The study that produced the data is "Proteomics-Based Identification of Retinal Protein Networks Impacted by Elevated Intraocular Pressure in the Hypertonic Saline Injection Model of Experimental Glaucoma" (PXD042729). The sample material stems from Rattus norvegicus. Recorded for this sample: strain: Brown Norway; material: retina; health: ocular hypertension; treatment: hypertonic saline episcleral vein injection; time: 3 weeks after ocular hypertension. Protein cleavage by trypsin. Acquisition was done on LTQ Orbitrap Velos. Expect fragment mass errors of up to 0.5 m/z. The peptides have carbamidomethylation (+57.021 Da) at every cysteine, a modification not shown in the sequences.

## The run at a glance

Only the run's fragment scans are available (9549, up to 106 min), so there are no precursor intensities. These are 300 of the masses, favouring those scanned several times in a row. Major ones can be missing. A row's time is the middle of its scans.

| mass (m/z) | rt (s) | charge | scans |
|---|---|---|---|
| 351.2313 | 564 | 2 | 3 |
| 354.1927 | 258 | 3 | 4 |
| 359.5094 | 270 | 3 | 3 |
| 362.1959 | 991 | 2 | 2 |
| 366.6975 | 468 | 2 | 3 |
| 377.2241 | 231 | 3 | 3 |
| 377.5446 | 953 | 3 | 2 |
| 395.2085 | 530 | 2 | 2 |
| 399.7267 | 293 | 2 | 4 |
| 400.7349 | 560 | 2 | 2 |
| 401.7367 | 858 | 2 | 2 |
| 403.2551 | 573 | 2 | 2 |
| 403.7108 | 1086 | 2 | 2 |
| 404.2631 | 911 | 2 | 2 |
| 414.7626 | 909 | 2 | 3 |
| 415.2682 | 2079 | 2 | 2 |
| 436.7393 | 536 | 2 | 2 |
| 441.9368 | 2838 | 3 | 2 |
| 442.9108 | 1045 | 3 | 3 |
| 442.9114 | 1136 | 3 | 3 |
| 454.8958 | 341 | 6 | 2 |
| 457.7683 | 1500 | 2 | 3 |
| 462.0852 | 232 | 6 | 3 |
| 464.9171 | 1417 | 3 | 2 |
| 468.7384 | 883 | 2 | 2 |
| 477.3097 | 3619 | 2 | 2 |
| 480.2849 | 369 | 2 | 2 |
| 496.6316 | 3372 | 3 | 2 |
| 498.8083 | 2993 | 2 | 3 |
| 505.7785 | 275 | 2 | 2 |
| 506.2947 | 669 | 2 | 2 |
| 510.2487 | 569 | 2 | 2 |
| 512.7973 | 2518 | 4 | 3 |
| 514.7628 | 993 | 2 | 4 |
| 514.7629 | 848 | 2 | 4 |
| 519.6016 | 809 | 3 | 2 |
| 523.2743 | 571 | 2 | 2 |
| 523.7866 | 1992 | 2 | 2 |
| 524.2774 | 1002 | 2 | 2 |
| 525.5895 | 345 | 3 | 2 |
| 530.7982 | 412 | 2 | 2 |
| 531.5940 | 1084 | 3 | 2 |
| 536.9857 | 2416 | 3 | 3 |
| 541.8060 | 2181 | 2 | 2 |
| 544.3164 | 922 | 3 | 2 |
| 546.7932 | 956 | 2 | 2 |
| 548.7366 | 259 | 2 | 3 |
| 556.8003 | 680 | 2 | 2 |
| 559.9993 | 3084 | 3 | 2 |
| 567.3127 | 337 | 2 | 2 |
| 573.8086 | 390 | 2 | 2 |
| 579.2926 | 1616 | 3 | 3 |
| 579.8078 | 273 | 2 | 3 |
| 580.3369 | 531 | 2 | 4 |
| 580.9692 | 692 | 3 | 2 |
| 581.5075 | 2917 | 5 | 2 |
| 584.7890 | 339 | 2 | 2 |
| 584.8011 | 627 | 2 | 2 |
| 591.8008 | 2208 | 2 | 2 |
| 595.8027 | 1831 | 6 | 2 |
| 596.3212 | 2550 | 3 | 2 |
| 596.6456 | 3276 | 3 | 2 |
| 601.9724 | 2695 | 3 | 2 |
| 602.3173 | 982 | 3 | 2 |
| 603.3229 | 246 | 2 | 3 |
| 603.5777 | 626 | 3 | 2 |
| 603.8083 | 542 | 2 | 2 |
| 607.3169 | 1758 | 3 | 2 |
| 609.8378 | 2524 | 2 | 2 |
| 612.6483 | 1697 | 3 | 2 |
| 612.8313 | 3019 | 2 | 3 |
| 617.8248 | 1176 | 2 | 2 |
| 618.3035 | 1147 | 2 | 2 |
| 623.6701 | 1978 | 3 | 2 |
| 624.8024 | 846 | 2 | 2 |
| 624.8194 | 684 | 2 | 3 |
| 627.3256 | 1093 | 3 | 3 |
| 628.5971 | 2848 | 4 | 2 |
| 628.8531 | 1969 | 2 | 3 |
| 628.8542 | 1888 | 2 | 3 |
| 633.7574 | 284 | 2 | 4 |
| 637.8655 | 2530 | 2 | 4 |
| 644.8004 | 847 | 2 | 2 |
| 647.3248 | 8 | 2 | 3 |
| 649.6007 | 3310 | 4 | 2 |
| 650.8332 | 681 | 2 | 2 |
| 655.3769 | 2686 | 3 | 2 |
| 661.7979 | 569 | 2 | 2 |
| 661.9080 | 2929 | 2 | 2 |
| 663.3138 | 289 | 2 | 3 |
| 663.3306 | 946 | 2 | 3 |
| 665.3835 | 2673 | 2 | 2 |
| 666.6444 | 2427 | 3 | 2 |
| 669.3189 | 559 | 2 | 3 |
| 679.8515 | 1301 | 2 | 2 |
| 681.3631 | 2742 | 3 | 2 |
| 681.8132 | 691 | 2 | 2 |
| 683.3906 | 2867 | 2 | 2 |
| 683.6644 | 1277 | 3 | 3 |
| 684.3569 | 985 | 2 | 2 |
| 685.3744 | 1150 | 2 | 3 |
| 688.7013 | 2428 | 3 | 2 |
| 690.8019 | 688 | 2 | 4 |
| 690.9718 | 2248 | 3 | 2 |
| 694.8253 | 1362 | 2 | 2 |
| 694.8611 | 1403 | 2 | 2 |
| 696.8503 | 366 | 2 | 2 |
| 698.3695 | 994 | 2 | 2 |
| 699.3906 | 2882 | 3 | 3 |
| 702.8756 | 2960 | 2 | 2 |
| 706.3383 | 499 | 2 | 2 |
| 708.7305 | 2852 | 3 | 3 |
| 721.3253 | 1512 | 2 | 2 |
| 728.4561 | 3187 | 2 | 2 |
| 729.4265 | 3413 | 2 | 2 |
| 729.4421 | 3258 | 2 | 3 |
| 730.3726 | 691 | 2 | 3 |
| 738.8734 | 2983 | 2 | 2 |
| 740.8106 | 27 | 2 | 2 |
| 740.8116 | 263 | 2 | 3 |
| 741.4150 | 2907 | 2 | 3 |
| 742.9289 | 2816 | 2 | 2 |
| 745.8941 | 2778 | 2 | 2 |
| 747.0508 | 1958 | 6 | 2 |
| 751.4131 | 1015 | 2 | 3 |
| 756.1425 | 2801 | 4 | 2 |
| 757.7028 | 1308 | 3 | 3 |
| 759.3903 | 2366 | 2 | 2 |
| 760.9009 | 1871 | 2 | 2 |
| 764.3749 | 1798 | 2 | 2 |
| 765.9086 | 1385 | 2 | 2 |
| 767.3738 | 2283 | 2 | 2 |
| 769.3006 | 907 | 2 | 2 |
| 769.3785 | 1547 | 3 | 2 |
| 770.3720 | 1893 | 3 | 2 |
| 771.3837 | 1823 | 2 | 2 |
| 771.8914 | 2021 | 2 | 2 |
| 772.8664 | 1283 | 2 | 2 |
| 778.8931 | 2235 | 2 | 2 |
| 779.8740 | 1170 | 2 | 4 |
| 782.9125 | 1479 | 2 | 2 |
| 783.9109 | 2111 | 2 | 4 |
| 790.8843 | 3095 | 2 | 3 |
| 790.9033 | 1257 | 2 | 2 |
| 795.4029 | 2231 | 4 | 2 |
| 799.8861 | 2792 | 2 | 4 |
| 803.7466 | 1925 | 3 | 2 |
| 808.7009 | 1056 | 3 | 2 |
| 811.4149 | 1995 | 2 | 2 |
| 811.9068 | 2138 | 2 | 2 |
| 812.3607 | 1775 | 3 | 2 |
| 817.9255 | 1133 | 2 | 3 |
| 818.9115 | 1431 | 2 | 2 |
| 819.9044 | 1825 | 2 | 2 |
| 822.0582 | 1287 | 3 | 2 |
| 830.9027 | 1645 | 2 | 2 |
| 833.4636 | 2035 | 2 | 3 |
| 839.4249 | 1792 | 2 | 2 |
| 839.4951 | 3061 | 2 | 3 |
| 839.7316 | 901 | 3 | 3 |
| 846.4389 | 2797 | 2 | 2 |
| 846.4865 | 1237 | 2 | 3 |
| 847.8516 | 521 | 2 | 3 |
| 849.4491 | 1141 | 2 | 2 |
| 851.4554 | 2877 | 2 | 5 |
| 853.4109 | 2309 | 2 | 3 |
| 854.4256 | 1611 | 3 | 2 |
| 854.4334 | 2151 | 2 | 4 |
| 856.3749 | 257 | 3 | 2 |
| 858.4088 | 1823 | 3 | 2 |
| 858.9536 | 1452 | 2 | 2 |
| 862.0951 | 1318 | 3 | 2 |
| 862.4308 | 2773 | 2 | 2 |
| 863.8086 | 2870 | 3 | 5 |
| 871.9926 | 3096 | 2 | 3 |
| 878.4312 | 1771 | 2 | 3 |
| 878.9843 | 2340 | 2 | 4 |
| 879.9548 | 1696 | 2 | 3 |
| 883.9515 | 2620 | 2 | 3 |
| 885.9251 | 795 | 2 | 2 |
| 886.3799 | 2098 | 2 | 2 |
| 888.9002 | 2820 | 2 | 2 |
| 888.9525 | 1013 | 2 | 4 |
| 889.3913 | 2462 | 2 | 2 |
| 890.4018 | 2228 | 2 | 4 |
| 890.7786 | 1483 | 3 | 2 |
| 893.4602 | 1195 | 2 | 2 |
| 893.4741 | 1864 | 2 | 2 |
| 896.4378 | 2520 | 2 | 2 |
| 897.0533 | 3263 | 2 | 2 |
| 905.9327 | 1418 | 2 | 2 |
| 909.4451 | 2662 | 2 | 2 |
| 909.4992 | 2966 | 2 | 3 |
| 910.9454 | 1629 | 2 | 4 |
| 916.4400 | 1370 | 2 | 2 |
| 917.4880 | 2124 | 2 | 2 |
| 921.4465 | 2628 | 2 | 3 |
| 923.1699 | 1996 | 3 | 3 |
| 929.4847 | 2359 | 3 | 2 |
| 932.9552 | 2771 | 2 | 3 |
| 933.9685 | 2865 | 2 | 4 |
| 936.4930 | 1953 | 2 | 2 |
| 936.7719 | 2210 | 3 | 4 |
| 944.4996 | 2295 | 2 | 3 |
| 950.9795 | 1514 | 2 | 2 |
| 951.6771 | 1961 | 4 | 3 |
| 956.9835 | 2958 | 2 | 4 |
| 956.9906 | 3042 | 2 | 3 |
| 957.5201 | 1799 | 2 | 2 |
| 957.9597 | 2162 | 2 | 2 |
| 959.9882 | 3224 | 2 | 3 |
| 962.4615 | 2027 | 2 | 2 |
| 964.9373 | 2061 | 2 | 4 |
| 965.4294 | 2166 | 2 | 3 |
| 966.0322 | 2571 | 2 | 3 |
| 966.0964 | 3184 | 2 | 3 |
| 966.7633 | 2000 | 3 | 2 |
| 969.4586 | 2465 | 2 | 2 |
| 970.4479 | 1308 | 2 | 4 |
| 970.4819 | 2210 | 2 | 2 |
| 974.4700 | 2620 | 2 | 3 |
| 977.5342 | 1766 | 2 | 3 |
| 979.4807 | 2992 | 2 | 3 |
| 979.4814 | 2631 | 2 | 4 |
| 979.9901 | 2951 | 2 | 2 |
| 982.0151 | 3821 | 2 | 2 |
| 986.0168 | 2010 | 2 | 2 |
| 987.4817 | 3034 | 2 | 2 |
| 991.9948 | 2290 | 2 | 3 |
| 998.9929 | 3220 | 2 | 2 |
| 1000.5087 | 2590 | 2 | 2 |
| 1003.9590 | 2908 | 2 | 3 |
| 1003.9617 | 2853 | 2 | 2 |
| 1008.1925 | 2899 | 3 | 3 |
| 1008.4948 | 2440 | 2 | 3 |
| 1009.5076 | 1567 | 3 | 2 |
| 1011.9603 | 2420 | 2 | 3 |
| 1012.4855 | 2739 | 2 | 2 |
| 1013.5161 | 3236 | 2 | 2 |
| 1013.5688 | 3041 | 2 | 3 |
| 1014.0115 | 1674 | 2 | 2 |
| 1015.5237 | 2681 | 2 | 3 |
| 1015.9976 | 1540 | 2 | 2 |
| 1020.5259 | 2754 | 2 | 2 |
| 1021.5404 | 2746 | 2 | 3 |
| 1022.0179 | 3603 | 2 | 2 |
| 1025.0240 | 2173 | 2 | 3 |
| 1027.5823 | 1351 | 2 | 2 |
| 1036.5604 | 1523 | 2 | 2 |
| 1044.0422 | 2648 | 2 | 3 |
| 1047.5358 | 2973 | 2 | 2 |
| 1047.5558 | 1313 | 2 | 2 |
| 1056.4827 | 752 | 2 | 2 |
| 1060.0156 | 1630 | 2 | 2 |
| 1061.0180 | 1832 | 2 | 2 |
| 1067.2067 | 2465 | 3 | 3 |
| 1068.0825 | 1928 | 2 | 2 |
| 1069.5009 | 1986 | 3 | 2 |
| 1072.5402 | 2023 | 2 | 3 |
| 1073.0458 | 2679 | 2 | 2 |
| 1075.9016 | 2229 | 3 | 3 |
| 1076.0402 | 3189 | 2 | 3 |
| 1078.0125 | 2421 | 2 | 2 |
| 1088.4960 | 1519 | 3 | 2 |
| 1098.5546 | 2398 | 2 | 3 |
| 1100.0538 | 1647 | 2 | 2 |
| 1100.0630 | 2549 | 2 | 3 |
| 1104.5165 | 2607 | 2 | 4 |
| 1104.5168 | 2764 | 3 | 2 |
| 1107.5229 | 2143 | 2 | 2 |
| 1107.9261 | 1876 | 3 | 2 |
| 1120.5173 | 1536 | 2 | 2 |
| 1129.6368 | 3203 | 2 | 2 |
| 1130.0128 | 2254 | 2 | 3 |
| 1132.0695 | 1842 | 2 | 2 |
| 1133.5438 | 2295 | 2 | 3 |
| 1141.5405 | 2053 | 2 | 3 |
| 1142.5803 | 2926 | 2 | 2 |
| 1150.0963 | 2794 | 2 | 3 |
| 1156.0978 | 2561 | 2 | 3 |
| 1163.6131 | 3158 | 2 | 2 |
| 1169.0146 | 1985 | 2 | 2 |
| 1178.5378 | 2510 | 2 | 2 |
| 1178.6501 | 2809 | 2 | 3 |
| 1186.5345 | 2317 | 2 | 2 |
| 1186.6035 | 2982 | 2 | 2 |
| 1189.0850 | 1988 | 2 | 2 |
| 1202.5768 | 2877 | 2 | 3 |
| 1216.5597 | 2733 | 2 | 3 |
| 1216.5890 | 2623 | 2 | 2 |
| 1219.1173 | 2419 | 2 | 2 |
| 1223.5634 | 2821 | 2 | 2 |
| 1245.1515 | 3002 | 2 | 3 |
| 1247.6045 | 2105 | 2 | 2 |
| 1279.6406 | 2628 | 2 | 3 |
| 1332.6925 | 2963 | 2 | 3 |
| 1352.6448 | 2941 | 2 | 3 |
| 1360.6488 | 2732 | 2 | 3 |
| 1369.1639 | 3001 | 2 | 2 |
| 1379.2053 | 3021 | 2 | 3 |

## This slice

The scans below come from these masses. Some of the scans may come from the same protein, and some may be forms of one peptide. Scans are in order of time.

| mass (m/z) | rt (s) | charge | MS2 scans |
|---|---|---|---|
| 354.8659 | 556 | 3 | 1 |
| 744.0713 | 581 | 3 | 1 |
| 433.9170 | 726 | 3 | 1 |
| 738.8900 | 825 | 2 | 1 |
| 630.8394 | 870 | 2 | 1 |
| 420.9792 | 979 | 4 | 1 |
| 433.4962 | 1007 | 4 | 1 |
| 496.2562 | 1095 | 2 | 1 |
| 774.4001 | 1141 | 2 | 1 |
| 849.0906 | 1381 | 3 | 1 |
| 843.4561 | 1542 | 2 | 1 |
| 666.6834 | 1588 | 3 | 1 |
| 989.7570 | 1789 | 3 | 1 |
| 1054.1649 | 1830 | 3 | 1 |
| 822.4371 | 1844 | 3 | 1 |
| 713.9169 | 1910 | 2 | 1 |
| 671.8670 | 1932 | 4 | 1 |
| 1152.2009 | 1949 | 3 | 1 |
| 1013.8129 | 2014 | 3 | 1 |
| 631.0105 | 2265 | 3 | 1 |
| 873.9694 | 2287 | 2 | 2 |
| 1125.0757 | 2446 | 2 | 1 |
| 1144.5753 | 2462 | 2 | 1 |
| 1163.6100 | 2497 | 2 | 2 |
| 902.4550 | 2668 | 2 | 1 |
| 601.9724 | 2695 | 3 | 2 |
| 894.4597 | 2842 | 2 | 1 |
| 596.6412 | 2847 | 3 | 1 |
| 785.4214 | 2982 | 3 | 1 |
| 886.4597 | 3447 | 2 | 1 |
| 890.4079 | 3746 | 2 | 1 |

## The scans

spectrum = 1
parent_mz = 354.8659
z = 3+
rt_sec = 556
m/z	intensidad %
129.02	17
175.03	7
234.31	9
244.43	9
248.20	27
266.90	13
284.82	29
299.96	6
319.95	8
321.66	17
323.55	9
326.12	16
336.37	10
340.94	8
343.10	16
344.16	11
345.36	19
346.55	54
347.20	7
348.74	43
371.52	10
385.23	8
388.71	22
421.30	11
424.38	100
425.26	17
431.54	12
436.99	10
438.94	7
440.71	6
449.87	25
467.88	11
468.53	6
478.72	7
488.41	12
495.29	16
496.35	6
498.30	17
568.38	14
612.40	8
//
Assigned peaks: y7++ 424.38, prec-H2O+++ 348.74, y4++ 284.82, b5++ or b7+++ 248.20, y6++ 388.71, b6++ 321.66, y8+++ 326.12, b5+ 495.29, y4+ 568.38, y8++ 488.41, y3+ 421.30, b7++ 371.52, y1+ 175.03, b5+ iso1 496.35
Sequence: SKAAHFVFR, probability 99%

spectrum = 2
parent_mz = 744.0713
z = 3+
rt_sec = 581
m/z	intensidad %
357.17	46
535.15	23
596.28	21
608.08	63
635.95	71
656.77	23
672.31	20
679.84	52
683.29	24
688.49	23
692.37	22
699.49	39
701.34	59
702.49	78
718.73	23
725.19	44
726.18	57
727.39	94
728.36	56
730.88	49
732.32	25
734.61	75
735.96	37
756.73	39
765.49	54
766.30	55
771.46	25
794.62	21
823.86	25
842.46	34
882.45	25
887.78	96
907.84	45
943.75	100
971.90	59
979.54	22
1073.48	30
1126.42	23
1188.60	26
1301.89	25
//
Assigned peaks: y18++ 943.75, y7+ 701.34, b15++ 765.49, y7-H2O+ 683.29, b14-H2O++ 692.37, y19++ 979.54, y13++ 672.31
Sequence: SSVALSVDKKPTSTKPSSSAPR, probability 90%

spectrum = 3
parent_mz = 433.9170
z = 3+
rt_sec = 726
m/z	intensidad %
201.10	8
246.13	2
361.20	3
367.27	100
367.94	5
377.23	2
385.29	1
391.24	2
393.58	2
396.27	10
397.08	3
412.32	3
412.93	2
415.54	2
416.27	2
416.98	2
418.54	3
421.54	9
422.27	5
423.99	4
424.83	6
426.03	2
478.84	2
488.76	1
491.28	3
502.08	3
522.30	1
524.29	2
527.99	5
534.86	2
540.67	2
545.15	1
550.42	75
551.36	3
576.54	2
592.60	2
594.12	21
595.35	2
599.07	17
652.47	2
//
Assigned peaks: y10+++ 367.27, y10++ 550.42, y11++ 594.12, y11+++ 396.27, b2+ 201.10, b10++ 527.99, y2+ 246.13
Sequence: LSAEEAAIRLAR, probability 90%

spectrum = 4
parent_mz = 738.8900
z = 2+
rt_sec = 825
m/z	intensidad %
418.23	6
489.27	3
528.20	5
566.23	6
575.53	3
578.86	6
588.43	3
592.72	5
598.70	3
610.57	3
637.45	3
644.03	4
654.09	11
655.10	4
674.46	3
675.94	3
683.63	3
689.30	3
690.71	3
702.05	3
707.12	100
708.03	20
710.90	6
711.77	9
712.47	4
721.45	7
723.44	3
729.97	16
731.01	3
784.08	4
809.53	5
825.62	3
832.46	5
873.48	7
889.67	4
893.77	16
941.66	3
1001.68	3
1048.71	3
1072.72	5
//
Assigned peaks: prec-H2O++ 729.97, y13++ 654.09, y9+ 873.48, y4+ 418.23, y11+ 1072.72, b9+ 889.67, y10+ 1001.68, y5+ 489.27, y6+ 588.43
Sequence: GLSM(ox)AKEGVVAAAEK, probability 99%

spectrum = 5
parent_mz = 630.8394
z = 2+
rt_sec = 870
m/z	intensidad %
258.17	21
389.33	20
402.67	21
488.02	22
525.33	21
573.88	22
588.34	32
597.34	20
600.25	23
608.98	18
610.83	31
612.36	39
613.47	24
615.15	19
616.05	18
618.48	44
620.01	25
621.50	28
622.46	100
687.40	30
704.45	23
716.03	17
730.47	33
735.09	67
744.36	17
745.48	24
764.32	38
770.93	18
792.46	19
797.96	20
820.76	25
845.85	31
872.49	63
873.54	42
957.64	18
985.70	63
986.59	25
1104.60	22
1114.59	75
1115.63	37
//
Assigned peaks: b10+ 1114.59, b8+ 872.49, b9+ 985.70, b8+ iso1 873.54, b10+ iso1 1115.63, b6+ 687.40, b9+ iso1 986.59, y10+ 1104.60, y2-H2O+ 258.17, y3+ 389.33, y7+ 792.46, b7+ 744.36
Sequence: RAQISMGQLEK, probability 99%

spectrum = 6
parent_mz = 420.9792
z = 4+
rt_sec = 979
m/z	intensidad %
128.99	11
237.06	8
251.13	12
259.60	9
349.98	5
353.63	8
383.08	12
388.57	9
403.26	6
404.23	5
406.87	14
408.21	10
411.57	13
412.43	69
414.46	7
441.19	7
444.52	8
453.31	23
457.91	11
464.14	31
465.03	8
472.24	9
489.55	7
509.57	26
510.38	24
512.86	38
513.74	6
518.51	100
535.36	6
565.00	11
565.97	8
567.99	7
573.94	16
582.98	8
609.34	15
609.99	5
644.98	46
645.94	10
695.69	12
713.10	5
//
Assigned peaks: y4+ or y13+++ 518.51, y11++ 644.98, b4+ or y12+++ 464.14, y7++ 453.31, y10++ 609.34, y10+++ 406.87, y12++ 695.69, b7++ or b10+++ 388.57, b5+ 535.36
Sequence: KYTAAQLHLHWGQK, probability 99%

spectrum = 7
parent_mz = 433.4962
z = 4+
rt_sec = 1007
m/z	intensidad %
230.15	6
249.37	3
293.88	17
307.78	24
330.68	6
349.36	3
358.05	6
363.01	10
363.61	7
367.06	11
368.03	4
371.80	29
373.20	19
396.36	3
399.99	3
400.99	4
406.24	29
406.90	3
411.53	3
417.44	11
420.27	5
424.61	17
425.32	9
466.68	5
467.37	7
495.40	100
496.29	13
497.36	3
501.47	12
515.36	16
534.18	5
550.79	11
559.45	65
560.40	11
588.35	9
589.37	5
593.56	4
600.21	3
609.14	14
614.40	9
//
Assigned peaks: y10++ 495.40, y11++ 559.45, b7++ 371.80, b6++ 307.78, b5+ 515.36, y12++ 609.14, y15+++ 501.47, y8++ 417.44, b6+ 614.40
Sequence: TKEGVVQGVASVAEKTK, probability 90%

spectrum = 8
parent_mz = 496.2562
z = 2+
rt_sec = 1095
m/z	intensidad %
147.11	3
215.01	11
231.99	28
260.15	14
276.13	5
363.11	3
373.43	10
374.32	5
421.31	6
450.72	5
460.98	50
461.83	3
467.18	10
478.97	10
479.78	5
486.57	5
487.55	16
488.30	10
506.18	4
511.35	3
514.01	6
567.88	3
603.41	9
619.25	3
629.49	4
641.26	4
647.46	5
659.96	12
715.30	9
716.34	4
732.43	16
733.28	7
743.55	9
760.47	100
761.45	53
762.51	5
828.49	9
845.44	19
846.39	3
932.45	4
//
Assigned peaks: y6+ 760.47, y6+ iso1 761.45, y7++ 460.98, b2+ 231.99, b7+ 845.44, b6+ 732.43, prec-H2O++ 487.55, y2+ 260.15, y3+ 373.43, b6-NH3+ 715.30, b7-NH3+ 828.49, y6-NH3+ 743.55, b6+ iso1 733.28, y4+ 486.57, b6-NH3+ iso1 716.34, b4+ 506.18, y5-NH3+ 629.49, b5+ 619.25, y1+ 147.11, b7+ iso1 846.39
Sequence: ACNCLLLK, probability 99%

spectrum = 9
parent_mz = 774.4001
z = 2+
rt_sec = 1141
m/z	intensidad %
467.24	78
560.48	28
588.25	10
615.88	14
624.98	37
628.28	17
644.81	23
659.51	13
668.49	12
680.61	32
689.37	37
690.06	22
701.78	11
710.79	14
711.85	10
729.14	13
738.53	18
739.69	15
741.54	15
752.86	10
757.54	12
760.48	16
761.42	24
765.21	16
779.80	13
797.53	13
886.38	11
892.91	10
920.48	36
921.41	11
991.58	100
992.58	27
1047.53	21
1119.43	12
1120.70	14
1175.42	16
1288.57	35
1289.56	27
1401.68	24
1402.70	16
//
Compared with scan 8, the neutral mass is about 556.29 Da heavier. Recurring here: that scan's y6+. Moved by the same mass: that scan's b5+ to 1175.42 (b10+ here), b6+ to 1288.57 (b11+ here), b7+ to 1401.68 (b12+ here).
Assigned peaks: y8+ 991.58, y10++ 624.98, y11++ 689.37, y7+ 920.48, b11+ 1288.57, y9++ 560.48, y8+ iso1 992.58, b11+ iso1 1289.56, b12+ 1401.68, b11++ 644.81, b6+ 628.28, y6+ 760.48, b10+ 1175.42, b12+ iso1 1402.70, prec-H2O++ 765.21, y7+ iso1 921.41, b10++ 588.25
Sequence: AVEEKACNCLLLK, probability 99%

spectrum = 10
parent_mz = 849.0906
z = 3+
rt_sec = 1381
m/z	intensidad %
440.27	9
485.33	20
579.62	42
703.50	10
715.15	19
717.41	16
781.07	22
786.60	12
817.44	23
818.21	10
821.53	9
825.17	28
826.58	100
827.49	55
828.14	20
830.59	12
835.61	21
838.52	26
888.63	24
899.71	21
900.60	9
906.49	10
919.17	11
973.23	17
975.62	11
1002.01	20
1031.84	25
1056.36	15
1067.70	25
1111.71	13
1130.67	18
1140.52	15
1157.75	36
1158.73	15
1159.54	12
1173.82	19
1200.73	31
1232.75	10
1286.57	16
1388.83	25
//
Assigned peaks: y7+ 826.58, y7+ iso1 827.49, y10++ 579.62, y10+ 1157.75, b16++ 825.17, b14+ 1388.83, y14++ 781.07, y4+ 485.33, y18++ 973.23, y11+ 1286.57, y10+ iso1 1158.73
Sequence: SAKEQGATVLCGGEPYAPEDPKLK, probability 90%

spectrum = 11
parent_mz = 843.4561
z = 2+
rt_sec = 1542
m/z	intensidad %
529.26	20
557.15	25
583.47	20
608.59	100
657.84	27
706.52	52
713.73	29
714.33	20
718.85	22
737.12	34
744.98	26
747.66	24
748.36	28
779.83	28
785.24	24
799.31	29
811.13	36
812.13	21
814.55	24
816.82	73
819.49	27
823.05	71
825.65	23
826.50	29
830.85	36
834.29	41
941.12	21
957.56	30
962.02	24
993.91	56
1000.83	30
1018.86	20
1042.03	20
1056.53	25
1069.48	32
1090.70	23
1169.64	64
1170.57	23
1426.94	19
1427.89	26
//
Assigned peaks: y11++ 608.59, b11+ 1169.64, prec-H2O++ 834.29, b9+ 957.56, b10+ 1056.53, b11+ iso1 1170.57, b13+ 1426.94
Sequence: LIEDGRGSEVIQEIK, probability 90%

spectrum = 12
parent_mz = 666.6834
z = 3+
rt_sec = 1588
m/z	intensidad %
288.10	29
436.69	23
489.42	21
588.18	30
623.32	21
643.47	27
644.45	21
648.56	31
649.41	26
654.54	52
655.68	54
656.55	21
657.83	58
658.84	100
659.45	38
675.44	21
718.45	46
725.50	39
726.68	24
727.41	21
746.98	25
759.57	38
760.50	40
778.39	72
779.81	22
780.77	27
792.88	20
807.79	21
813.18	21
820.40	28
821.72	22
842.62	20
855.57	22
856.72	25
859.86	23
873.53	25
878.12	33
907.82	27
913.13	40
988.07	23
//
Assigned peaks: y6+ 725.50, y5+ 588.18, y2+ 288.10, b15++ or y7-H2O+ 820.40, b8+ 873.53, y6+ iso1 726.68, y15++ 807.79
Sequence: RIDLSSNSISSIHNDALR, probability 90%

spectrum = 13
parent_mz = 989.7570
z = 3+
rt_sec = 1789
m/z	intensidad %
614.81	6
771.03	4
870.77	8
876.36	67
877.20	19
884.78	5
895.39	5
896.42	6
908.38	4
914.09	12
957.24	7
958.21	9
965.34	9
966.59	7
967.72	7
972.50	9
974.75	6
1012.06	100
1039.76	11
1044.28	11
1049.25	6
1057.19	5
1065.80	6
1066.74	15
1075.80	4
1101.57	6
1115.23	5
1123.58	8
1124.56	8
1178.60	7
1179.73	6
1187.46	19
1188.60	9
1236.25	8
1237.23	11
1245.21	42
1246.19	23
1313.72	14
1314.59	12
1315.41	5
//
Assigned peaks: y22+++ 876.36, y21++ 1245.21, y20++ or b19-H2O++ 1187.46, y22++ 1313.72, y23+++ 914.09, y19++ 1123.58, b8+ 966.59
Sequence: DLIHDQDEEEEEEEGQRFYAGGSER, probability 90%

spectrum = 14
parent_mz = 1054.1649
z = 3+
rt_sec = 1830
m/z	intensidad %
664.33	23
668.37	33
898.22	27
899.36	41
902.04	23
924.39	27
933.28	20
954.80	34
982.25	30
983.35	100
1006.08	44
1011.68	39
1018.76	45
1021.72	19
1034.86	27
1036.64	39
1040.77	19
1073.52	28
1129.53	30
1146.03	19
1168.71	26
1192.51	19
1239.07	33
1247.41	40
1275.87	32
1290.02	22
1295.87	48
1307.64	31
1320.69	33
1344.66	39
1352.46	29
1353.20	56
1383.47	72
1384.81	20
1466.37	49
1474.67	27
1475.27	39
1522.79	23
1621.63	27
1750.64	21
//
Assigned peaks: y26+++ 983.35, y23++ 1295.87, b22++ 1247.41, y6+ 668.37, y24++ 1352.46, y19++ 1073.52, b16-NH3++ or b16-H2O++ 924.39, y26++ 1474.67, b14+ 1621.63, y11+ 1168.71, y14-NH3+ or a13+ 1522.79, b15+ 1750.64, b16++ 933.28, y9+ 1040.77
Sequence: NVDKNDEAEYVCIAENKAGEQDASIHLK, probability 90%

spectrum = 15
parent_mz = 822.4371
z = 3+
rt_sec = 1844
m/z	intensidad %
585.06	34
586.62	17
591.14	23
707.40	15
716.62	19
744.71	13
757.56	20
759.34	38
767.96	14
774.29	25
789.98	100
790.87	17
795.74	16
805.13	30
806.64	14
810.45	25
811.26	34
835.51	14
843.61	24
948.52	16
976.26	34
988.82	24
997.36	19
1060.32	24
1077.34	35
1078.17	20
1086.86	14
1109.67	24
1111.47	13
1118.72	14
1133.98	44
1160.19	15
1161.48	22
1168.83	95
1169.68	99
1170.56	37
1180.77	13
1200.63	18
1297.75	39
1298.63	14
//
Assigned peaks: y10+ 1168.83, y19++ 1133.98, b11+ 1297.75, y13++ 759.34, y18++ 1077.34, y10++ 585.06, b19++ 1109.67, b10-H2O++ 591.14, y7+ 757.56, y17++ 997.36, b8+ 948.52, b6+ 707.40, b20++ or y20-H2O++ 1160.19, b7+ 835.51, b11+ iso1 1298.63, b10-H2O+ 1180.77, b9+ 1111.47
Sequence: KALCSFQIYSVPWKGTHTLTK, probability 99%

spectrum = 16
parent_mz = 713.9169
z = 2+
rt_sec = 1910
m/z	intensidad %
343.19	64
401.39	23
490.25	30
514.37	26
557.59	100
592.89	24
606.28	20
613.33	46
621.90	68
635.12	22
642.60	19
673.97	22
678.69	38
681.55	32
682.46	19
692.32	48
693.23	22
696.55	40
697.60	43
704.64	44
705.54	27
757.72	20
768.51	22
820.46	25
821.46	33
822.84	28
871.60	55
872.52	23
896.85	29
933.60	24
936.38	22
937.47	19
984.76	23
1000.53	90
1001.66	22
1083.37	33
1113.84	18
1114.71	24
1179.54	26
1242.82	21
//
Assigned peaks: y9++ 557.59, y8+ 1000.53, y10++ 621.90, y7+ 871.60, prec-H2O++ 704.64, y11++ 678.69, y4+ 514.37, y3+ 401.39, y7+ iso1 872.52, b7-NH3+ 768.51, y8+ iso1 1001.66, y10+ 1242.82, y6+ 757.72, y5+ 642.60, y9+ 1113.84
Sequence: ALELENDKLLLR, probability 99%

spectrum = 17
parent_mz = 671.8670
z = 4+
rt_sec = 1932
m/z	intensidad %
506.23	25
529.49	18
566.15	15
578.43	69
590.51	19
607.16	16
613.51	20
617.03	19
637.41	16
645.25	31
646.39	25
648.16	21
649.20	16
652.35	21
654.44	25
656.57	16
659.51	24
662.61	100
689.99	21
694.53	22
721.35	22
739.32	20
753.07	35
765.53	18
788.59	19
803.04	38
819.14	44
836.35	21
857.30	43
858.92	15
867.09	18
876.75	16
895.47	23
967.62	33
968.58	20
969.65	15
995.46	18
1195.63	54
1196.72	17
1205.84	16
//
Assigned peaks: y19+++ 578.43, y26+++ 819.14, b18++ 857.30, y17++ 803.04, y16++ 753.07, y6+ or b6+ 645.25, b8+ or y20++ 895.47, b12++ 590.51, y19++ 867.09, b26++ 1205.84
Sequence: TKEQASHLGGAVFSGAGN(deam)IAAATGLVKK, probability 30%; TKEQASHLGGAVFSGAGNIAAATGLVKK with an M+1 precursor, probability 25%; TKEQ(deam)ASHLGGAVFSGAGNIAAATGLVKK, probability 5%

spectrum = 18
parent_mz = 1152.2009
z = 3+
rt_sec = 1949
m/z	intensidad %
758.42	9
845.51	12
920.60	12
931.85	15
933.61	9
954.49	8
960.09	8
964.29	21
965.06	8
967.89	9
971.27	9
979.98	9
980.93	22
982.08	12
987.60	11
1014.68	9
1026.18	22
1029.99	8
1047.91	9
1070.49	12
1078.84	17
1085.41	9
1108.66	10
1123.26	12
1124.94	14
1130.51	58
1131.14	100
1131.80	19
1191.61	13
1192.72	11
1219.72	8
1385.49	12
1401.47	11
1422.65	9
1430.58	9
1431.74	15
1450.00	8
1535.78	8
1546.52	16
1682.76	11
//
Assigned peaks: b10+ 1191.61, y9-NH3+ 1070.49, b15+ 1682.76, b10+ iso1 1192.72, y12+ 1430.58, b14+ 1535.78, y16++ 960.09
Sequence: LAEQAERYDDMAAAM(ox)KNVTELNEPLSNEER with an M+1 precursor, probability 20%; LAEQAERYDDM(ox)AAAMKNVTELNEPLSNEER with an M+1 precursor, probability 20%

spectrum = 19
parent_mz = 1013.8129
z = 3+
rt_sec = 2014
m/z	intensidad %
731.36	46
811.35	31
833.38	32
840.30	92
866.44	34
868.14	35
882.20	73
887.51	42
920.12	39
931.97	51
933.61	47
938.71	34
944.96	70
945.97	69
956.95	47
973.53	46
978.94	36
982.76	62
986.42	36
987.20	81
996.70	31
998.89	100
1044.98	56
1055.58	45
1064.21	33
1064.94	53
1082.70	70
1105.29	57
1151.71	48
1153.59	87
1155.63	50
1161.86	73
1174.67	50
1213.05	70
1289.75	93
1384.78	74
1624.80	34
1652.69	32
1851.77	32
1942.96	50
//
Assigned peaks: y15++ 840.30, y17++ 944.96, y21++ 1174.67, b10+ 1151.71, y8+ 933.61, y6+ 731.36, y14++ 811.35
Sequence: FTSQDLSTRDPLGAYSETHSDDITQVR, probability 90%

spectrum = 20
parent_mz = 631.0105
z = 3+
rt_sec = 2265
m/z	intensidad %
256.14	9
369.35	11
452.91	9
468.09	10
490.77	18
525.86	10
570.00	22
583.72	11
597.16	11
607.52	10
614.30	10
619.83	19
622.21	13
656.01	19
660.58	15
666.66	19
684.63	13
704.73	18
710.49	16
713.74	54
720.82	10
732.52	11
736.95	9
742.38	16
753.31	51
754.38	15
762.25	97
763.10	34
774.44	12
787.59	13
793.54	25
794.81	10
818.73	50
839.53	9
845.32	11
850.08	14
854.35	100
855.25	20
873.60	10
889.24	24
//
Assigned peaks: y17++ 854.35, y15++ 762.25, y7+ 753.31, y16++ 818.73, b12++ or y17+++ 570.00, y14++ 704.73, y7+ iso1 754.38, b15++ 684.63, b4+ 369.35, y11++ 583.72, b3+ 256.14, b9+ 839.53
Sequence: LAALN(deam)GKGLGEISAATEFK, probability 85%

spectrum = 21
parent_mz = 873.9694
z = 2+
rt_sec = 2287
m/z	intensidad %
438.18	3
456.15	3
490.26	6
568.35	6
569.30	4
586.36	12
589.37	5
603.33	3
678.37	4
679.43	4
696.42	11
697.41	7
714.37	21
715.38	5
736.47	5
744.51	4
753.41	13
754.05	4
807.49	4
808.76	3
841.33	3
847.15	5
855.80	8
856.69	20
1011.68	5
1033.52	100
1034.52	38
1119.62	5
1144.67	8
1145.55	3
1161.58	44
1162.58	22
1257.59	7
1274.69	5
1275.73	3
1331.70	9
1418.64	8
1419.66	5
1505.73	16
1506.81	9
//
Assigned peaks: y9+ 1033.52, y10+ 1161.58, y9+ iso1 1034.52, y10+ iso1 1162.58, b7+ 714.37, y14+ 1505.73, y14++ 753.41, b6+ 586.36, b7-H2O+ 696.42, y14+ iso1 1506.81, y12+ 1331.70, y10-NH3+ 1144.67, y13+ 1418.64, b12+ 1257.59, y4+ 490.26, b6-H2O+ 568.35, y6+ 736.47, y5+ 589.37, y11+ 1274.69, y13+ iso1 1419.66, b7+ iso1 715.38, b10+ 1011.68, y14-H2O++ 744.51, y7+ 807.49, y11+ iso1 1275.73, y10-NH3+ iso1 1145.55, b5-NH3+ 456.15
Sequence: LQSSGIQPEAFVTLEK, probability 99%

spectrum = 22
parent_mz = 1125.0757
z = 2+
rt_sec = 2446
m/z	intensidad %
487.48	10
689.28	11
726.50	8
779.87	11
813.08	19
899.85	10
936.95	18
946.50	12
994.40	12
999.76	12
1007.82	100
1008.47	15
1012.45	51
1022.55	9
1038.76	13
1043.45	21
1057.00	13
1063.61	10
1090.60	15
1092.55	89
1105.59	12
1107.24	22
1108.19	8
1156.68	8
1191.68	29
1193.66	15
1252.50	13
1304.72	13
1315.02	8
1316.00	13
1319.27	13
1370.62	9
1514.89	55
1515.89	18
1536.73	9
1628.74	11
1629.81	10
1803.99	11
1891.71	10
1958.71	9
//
Assigned peaks: y9+ 1105.59, y14+ 1628.74, y14+ iso1 1629.81
Sequence: SMESADLVVVLVDVSDKWTR, probability 60%

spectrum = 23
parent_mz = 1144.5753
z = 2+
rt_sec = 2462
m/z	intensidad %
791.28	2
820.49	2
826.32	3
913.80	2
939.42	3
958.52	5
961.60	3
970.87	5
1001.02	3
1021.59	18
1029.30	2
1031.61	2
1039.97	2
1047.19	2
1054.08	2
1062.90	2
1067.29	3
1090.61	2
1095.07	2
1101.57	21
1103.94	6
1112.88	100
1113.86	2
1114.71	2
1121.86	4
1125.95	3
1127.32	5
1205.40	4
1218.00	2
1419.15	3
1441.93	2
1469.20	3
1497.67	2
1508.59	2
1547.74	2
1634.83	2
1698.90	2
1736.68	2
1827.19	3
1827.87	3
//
Assigned peaks: b9+ 1101.57, y17++ 1021.59, b14+ 1698.90
Sequence: M(ox)VPEEEQELRAQLEQLTTK, probability 90%

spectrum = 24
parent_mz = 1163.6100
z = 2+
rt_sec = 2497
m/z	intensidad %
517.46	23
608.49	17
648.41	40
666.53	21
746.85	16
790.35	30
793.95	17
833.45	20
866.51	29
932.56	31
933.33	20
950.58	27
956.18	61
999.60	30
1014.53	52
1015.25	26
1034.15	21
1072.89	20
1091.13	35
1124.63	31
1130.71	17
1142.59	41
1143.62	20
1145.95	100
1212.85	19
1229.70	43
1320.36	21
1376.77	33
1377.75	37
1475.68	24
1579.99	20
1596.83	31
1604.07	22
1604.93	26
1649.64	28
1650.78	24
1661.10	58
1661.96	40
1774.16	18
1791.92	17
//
Assigned peaks: y21++ or b21++ 956.18, y19+ 1661.10, y11+ 1014.53, y14+ 1229.70, y13+ 1142.59, b6-H2O+ 648.41, y19+ iso1 1661.96, y15+ 1376.77, b10-H2O+ 932.56, b17+ 1596.83, y22++ 999.60, b18-H2O+ 1649.64, b10+ 950.58, y18+ iso1 1604.93, y16+ 1475.68, y5+ 517.46, y18+ 1604.07, b6+ 666.53, b9-H2O+ 833.45, y13+ iso1 1143.62, y20+ 1774.16, b20-H2O+ 1791.92
Sequence: EQASHLGGAVFSGAGNIAAATGLVK, probability 99%

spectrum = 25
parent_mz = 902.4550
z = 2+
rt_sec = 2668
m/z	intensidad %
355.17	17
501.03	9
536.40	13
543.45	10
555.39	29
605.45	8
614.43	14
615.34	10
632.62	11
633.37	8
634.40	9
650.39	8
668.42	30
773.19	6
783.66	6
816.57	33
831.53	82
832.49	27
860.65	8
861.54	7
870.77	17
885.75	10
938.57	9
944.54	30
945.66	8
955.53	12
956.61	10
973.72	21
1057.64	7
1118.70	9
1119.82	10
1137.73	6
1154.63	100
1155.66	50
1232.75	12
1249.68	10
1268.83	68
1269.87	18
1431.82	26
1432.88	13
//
Assigned peaks: y9+ 1154.63, y6+ 831.53, y10+ 1268.83, y9+ iso1 1155.66, y13++ 816.57, y5+ 668.42, y7+ 944.54, y4+ 555.39, y6+ iso1 832.49, y11+ 1431.82, b9+ 973.72, y10+ iso1 1269.87, b4-H2O+ 355.17, y11+ iso1 1432.88, b5+ 536.40, b11-NH3+ 1232.75, b11+ 1249.68, b10-H2O+ 1118.70, b8+ 860.65, b6+ 650.39, b6-NH3+ 633.37, y8+ 1057.64, y12++ 773.19, y9-NH3+ 1137.73
Sequence: TASIYNPIIYIM(ox)M(ox)NK, probability 99%

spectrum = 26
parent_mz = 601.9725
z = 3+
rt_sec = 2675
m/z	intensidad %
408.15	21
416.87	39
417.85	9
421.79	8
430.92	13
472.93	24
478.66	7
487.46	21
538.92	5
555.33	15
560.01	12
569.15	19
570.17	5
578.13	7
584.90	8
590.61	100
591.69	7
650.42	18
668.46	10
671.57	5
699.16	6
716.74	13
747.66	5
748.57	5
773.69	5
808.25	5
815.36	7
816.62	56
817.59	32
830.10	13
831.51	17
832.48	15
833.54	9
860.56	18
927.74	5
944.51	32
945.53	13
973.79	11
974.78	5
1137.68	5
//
Same neutral mass as scan 25, in a different charge state and at about the same time. The peaks in common include that scan's b6+, b8+, y4+, y5+, y6+, y7+ and y13++.
Assigned peaks: y13++ 816.62, y7+ 944.51, y7++ 472.93, y3+ 408.15, b9++ 487.46, b10++ 569.15, b6+ 650.42, b8+ 860.56, y6+ 831.51, y4+ 555.33, y11++ 716.74, y7+ iso1 945.53, b8++ 430.92, b10-H2O++ 560.01, y5+ 668.46, b8-H2O++ 421.79, y9++ 578.13, b12++ 699.16, y9-NH3+ 1137.68
Sequence: TASIYNPIIYIM(ox)M(ox)NK, probability 99%

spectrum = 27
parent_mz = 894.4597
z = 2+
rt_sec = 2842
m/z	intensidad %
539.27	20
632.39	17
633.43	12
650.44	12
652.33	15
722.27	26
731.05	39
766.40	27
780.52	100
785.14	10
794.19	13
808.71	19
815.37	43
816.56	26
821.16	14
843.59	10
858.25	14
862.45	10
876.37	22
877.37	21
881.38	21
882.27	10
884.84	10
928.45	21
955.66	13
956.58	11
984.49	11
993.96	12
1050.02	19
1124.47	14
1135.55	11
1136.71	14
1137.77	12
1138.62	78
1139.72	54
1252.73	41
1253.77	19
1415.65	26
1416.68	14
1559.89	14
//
Compared with scan 25, this peptide measures about 15.99 Da lighter. Recurring here: scan 25's b6+. Moved by the same mass: scan 25's y4+ to 539.27, y5+ to 652.33, y6+ to 815.37, y7+ to 928.45, y9+ to 1138.62.
Assigned peaks: y9+ 1138.62, y9+ iso1 1139.72, y6+ 815.37, y10+ 1252.73, y11+ 1415.65, y6+ iso1 816.56, y7+ 928.45, y4+ 539.27, y10+ iso1 1253.77, y13++ 808.71, b6-H2O+ 632.39, y5+ 652.33, y11+ iso1 1416.68, b10+ 1136.71, b10+ iso1 1137.77, b6+ 650.44
Sequence: TASIYNPIIYIM(ox)MNK, probability 55%; TASIYNPIIYIMM(ox)NK, probability 45%

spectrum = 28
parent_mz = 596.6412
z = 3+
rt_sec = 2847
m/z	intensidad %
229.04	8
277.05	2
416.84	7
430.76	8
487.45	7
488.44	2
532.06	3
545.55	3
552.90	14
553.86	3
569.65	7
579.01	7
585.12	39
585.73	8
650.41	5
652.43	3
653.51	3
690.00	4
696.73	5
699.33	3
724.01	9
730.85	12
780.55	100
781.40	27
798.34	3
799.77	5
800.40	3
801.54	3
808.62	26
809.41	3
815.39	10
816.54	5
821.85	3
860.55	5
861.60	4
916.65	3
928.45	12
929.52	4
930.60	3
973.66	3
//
Against scan 25, the neutral mass is about 15.99 Da lighter. The peaks in common include scan 25's b6+, b8+ and b9+. Moved by the same mass, divided by the ion's charge: that scan's y5+ to 652.43, y6+ to 815.39, y7+ to 928.45, y13++ to 808.62.
Assigned peaks: y13++ 808.62, y7+ 928.45, y6+ 815.39, b8++ 430.76, b9++ 487.45, y6+ iso1 816.54, b8+ 860.55, b6+ 650.41, y7+ iso1 929.52, b8+ iso1 861.60, y5+ 652.43, b9+ 973.66
Sequence: TASIYNPIIYIM(ox)MNK, probability 60%; TASIYNPIIYIMM(ox)NK, probability 25%

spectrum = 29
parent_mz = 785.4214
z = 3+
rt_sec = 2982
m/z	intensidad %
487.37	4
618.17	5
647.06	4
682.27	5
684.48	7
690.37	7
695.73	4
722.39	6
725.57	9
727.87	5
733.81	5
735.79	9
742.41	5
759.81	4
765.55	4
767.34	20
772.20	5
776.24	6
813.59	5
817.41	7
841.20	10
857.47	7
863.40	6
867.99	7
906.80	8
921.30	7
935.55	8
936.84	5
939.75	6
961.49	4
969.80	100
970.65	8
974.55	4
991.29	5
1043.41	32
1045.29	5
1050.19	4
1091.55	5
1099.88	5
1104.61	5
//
Assigned peaks: y18++ 969.80, y19++ 1043.41, b14-H2O++ 767.34, y13++ 684.48, b7-H2O+ 742.41
Sequence: GVLFPFVLNLPEKPDRGEQGAA, probability 90%

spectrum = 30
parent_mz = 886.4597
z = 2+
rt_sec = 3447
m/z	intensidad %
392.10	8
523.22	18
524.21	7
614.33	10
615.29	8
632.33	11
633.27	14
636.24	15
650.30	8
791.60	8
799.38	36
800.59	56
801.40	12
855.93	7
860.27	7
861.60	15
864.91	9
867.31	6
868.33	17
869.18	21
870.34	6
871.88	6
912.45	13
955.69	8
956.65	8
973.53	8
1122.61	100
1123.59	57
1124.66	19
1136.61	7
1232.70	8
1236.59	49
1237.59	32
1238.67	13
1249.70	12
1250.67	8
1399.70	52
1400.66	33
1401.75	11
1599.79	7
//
Against scan 25, the neutral mass is about 31.99 Da lighter. Recurring here: that scan's b6+, b9+ and b11+. Shifted by that mass: that scan's y4+ to 523.22, y5+ to 636.24, y6+ to 799.38, y7+ to 912.45, y9+ to 1122.61.
Assigned peaks: y9+ 1122.61, y9+ iso1 1123.59, y13++ 800.59, y11+ 1399.70, y10+ 1236.59, y6+ 799.38, y11+ iso1 1400.66, y10+ iso1 1237.59, y4+ 523.22, y5+ 636.24, b6-NH3+ 633.27, y7+ 912.45, b11+ 1249.70, b6-H2O+ 632.33, b11-NH3+ 1232.70, b11+ iso1 1250.67, y3+ 392.10, y13-H2O++ 791.60, b9+ 973.53, b6+ 650.30, b10+ 1136.61, y13+ 1599.79, y4+ iso1 524.21
Sequence: TASIYNPIIYIMMNK, probability 99%

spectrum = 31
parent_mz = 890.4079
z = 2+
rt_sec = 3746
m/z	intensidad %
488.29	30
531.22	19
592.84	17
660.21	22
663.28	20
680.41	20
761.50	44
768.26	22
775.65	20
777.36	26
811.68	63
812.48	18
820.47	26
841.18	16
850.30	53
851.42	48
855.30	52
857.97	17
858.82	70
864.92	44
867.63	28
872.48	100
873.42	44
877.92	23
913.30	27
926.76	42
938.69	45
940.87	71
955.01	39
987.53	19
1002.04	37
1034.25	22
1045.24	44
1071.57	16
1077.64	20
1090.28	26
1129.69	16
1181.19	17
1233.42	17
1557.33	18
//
Assigned peaks: no assignments
Sequence: no confident match

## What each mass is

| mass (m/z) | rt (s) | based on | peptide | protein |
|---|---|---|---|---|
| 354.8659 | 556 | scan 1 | SKAAHFVFR | Ncam1 |
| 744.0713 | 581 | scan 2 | SSVALSVDKKPTSTKPSSSAPR | Map4 |
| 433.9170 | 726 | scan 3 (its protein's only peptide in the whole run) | LSAEEAAIRLAR | Nbeal2 (rests on one peptide) |
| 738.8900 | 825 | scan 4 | GLSM(ox)AKEGVVAAAEK | Sncb |
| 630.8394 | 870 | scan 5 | RAQISMGQLEK | Ca14 |
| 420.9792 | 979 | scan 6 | KYTAAQLHLHWGQK | Ca14 |
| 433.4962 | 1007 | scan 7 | TKEGVVQGVASVAEKTK | Sncb |
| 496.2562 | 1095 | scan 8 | ACNCLLLK | Eno2 (or a close relative) |
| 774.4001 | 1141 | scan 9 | AVEEKACNCLLLK | Eno2 |
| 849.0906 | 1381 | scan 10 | SAKEQGATVLCGGEPYAPEDPKLK | Aldh9a1 |
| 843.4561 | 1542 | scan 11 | LIEDGRGSEVIQEIK | Ro60 |
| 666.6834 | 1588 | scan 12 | RIDLSSNSISSIHNDALR | Optc |
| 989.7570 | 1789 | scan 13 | DLIHDQDEEEEEEEGQRFYAGGSER | Nsfl1c |
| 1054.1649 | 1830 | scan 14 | NVDKNDEAEYVCIAENKAGEQDASIHLK | Ncam1 |
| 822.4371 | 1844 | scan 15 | KALCSFQIYSVPWKGTHTLTK | Cst3 |
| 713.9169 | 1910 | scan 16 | ALELENDKLLLR | Lmnb2 |
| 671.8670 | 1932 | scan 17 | TKEQASHLGGAVFSGAGN(deam)IAAATGLVKK (only a guess) | Sncb, if the peptide is right |
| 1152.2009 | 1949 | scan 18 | LAEQAERYDDMAAAM(ox)KNVTELNEPLSNEER with an M+1 precursor (only a guess) | Ywhag, if the peptide is right |
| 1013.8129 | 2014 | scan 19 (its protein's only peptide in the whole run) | FTSQDLSTRDPLGAYSETHSDDITQVR | Wdr89 (rests on one peptide) |
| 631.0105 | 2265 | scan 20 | LAALN(deam)GKGLGEISAATEFK | Ncam1 |
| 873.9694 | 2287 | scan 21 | LQSSGIQPEAFVTLEK | Optc |
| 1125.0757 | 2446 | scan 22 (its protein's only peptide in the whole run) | SMESADLVVVLVDVSDKWTR (uncertain) | Eral1, if the peptide is right (rests on one peptide) |
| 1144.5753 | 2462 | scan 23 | M(ox)VPEEEQELRAQLEQLTTK | Rlbp1 |
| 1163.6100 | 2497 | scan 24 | EQASHLGGAVFSGAGNIAAATGLVK | Sncb |
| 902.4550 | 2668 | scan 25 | TASIYNPIIYIM(ox)M(ox)NK | Rho |
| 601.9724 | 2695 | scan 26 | TASIYNPIIYIM(ox)M(ox)NK | Rho |
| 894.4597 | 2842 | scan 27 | TASIYNPIIYIM(ox)MNK (site uncertain) | Rho |
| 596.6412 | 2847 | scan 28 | TASIYNPIIYIM(ox)MNK (site uncertain) | Rho |
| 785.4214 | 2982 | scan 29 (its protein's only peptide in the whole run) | GVLFPFVLNLPEKPDRGEQGAA | Kbtbd11 (rests on one peptide) |
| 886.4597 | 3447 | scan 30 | TASIYNPIIYIMMNK | Rho |
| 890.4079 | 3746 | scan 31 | unlabelled | - |

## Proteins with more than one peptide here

- Scans 1, 14 and 20: 3 peptides of Neural cell adhesion molecule 1 (Ncam1, P13596). These scans cover residues 277-304, 587-605 and 693-701 of its 858 residues.
- Scans 4, 7 and 24: 3 peptides of Beta-synuclein (Sncb, Q63754). These scans cover residues 7-21 and 44-85 of its 137 residues. Scan 17 may belong here too.
- Scans 5 and 6: 2 peptides of carbonic anhydrase (Ca14, A0A8I6AHH2). These scans cover residues 128-141 and 259-269 of its 363 residues.
- Scans 8 and 9: 2 peptides of Gamma-enolase (Eno2, P07323). These scans cover residues 331-343 of its 434 residues. 1 of the peptides could also come from a close relative.
- Scans 12 and 21: 2 peptides of Opticin (Optc, A0A096MK02). These scans cover residues 253-270 and 305-320 of its 405 residues.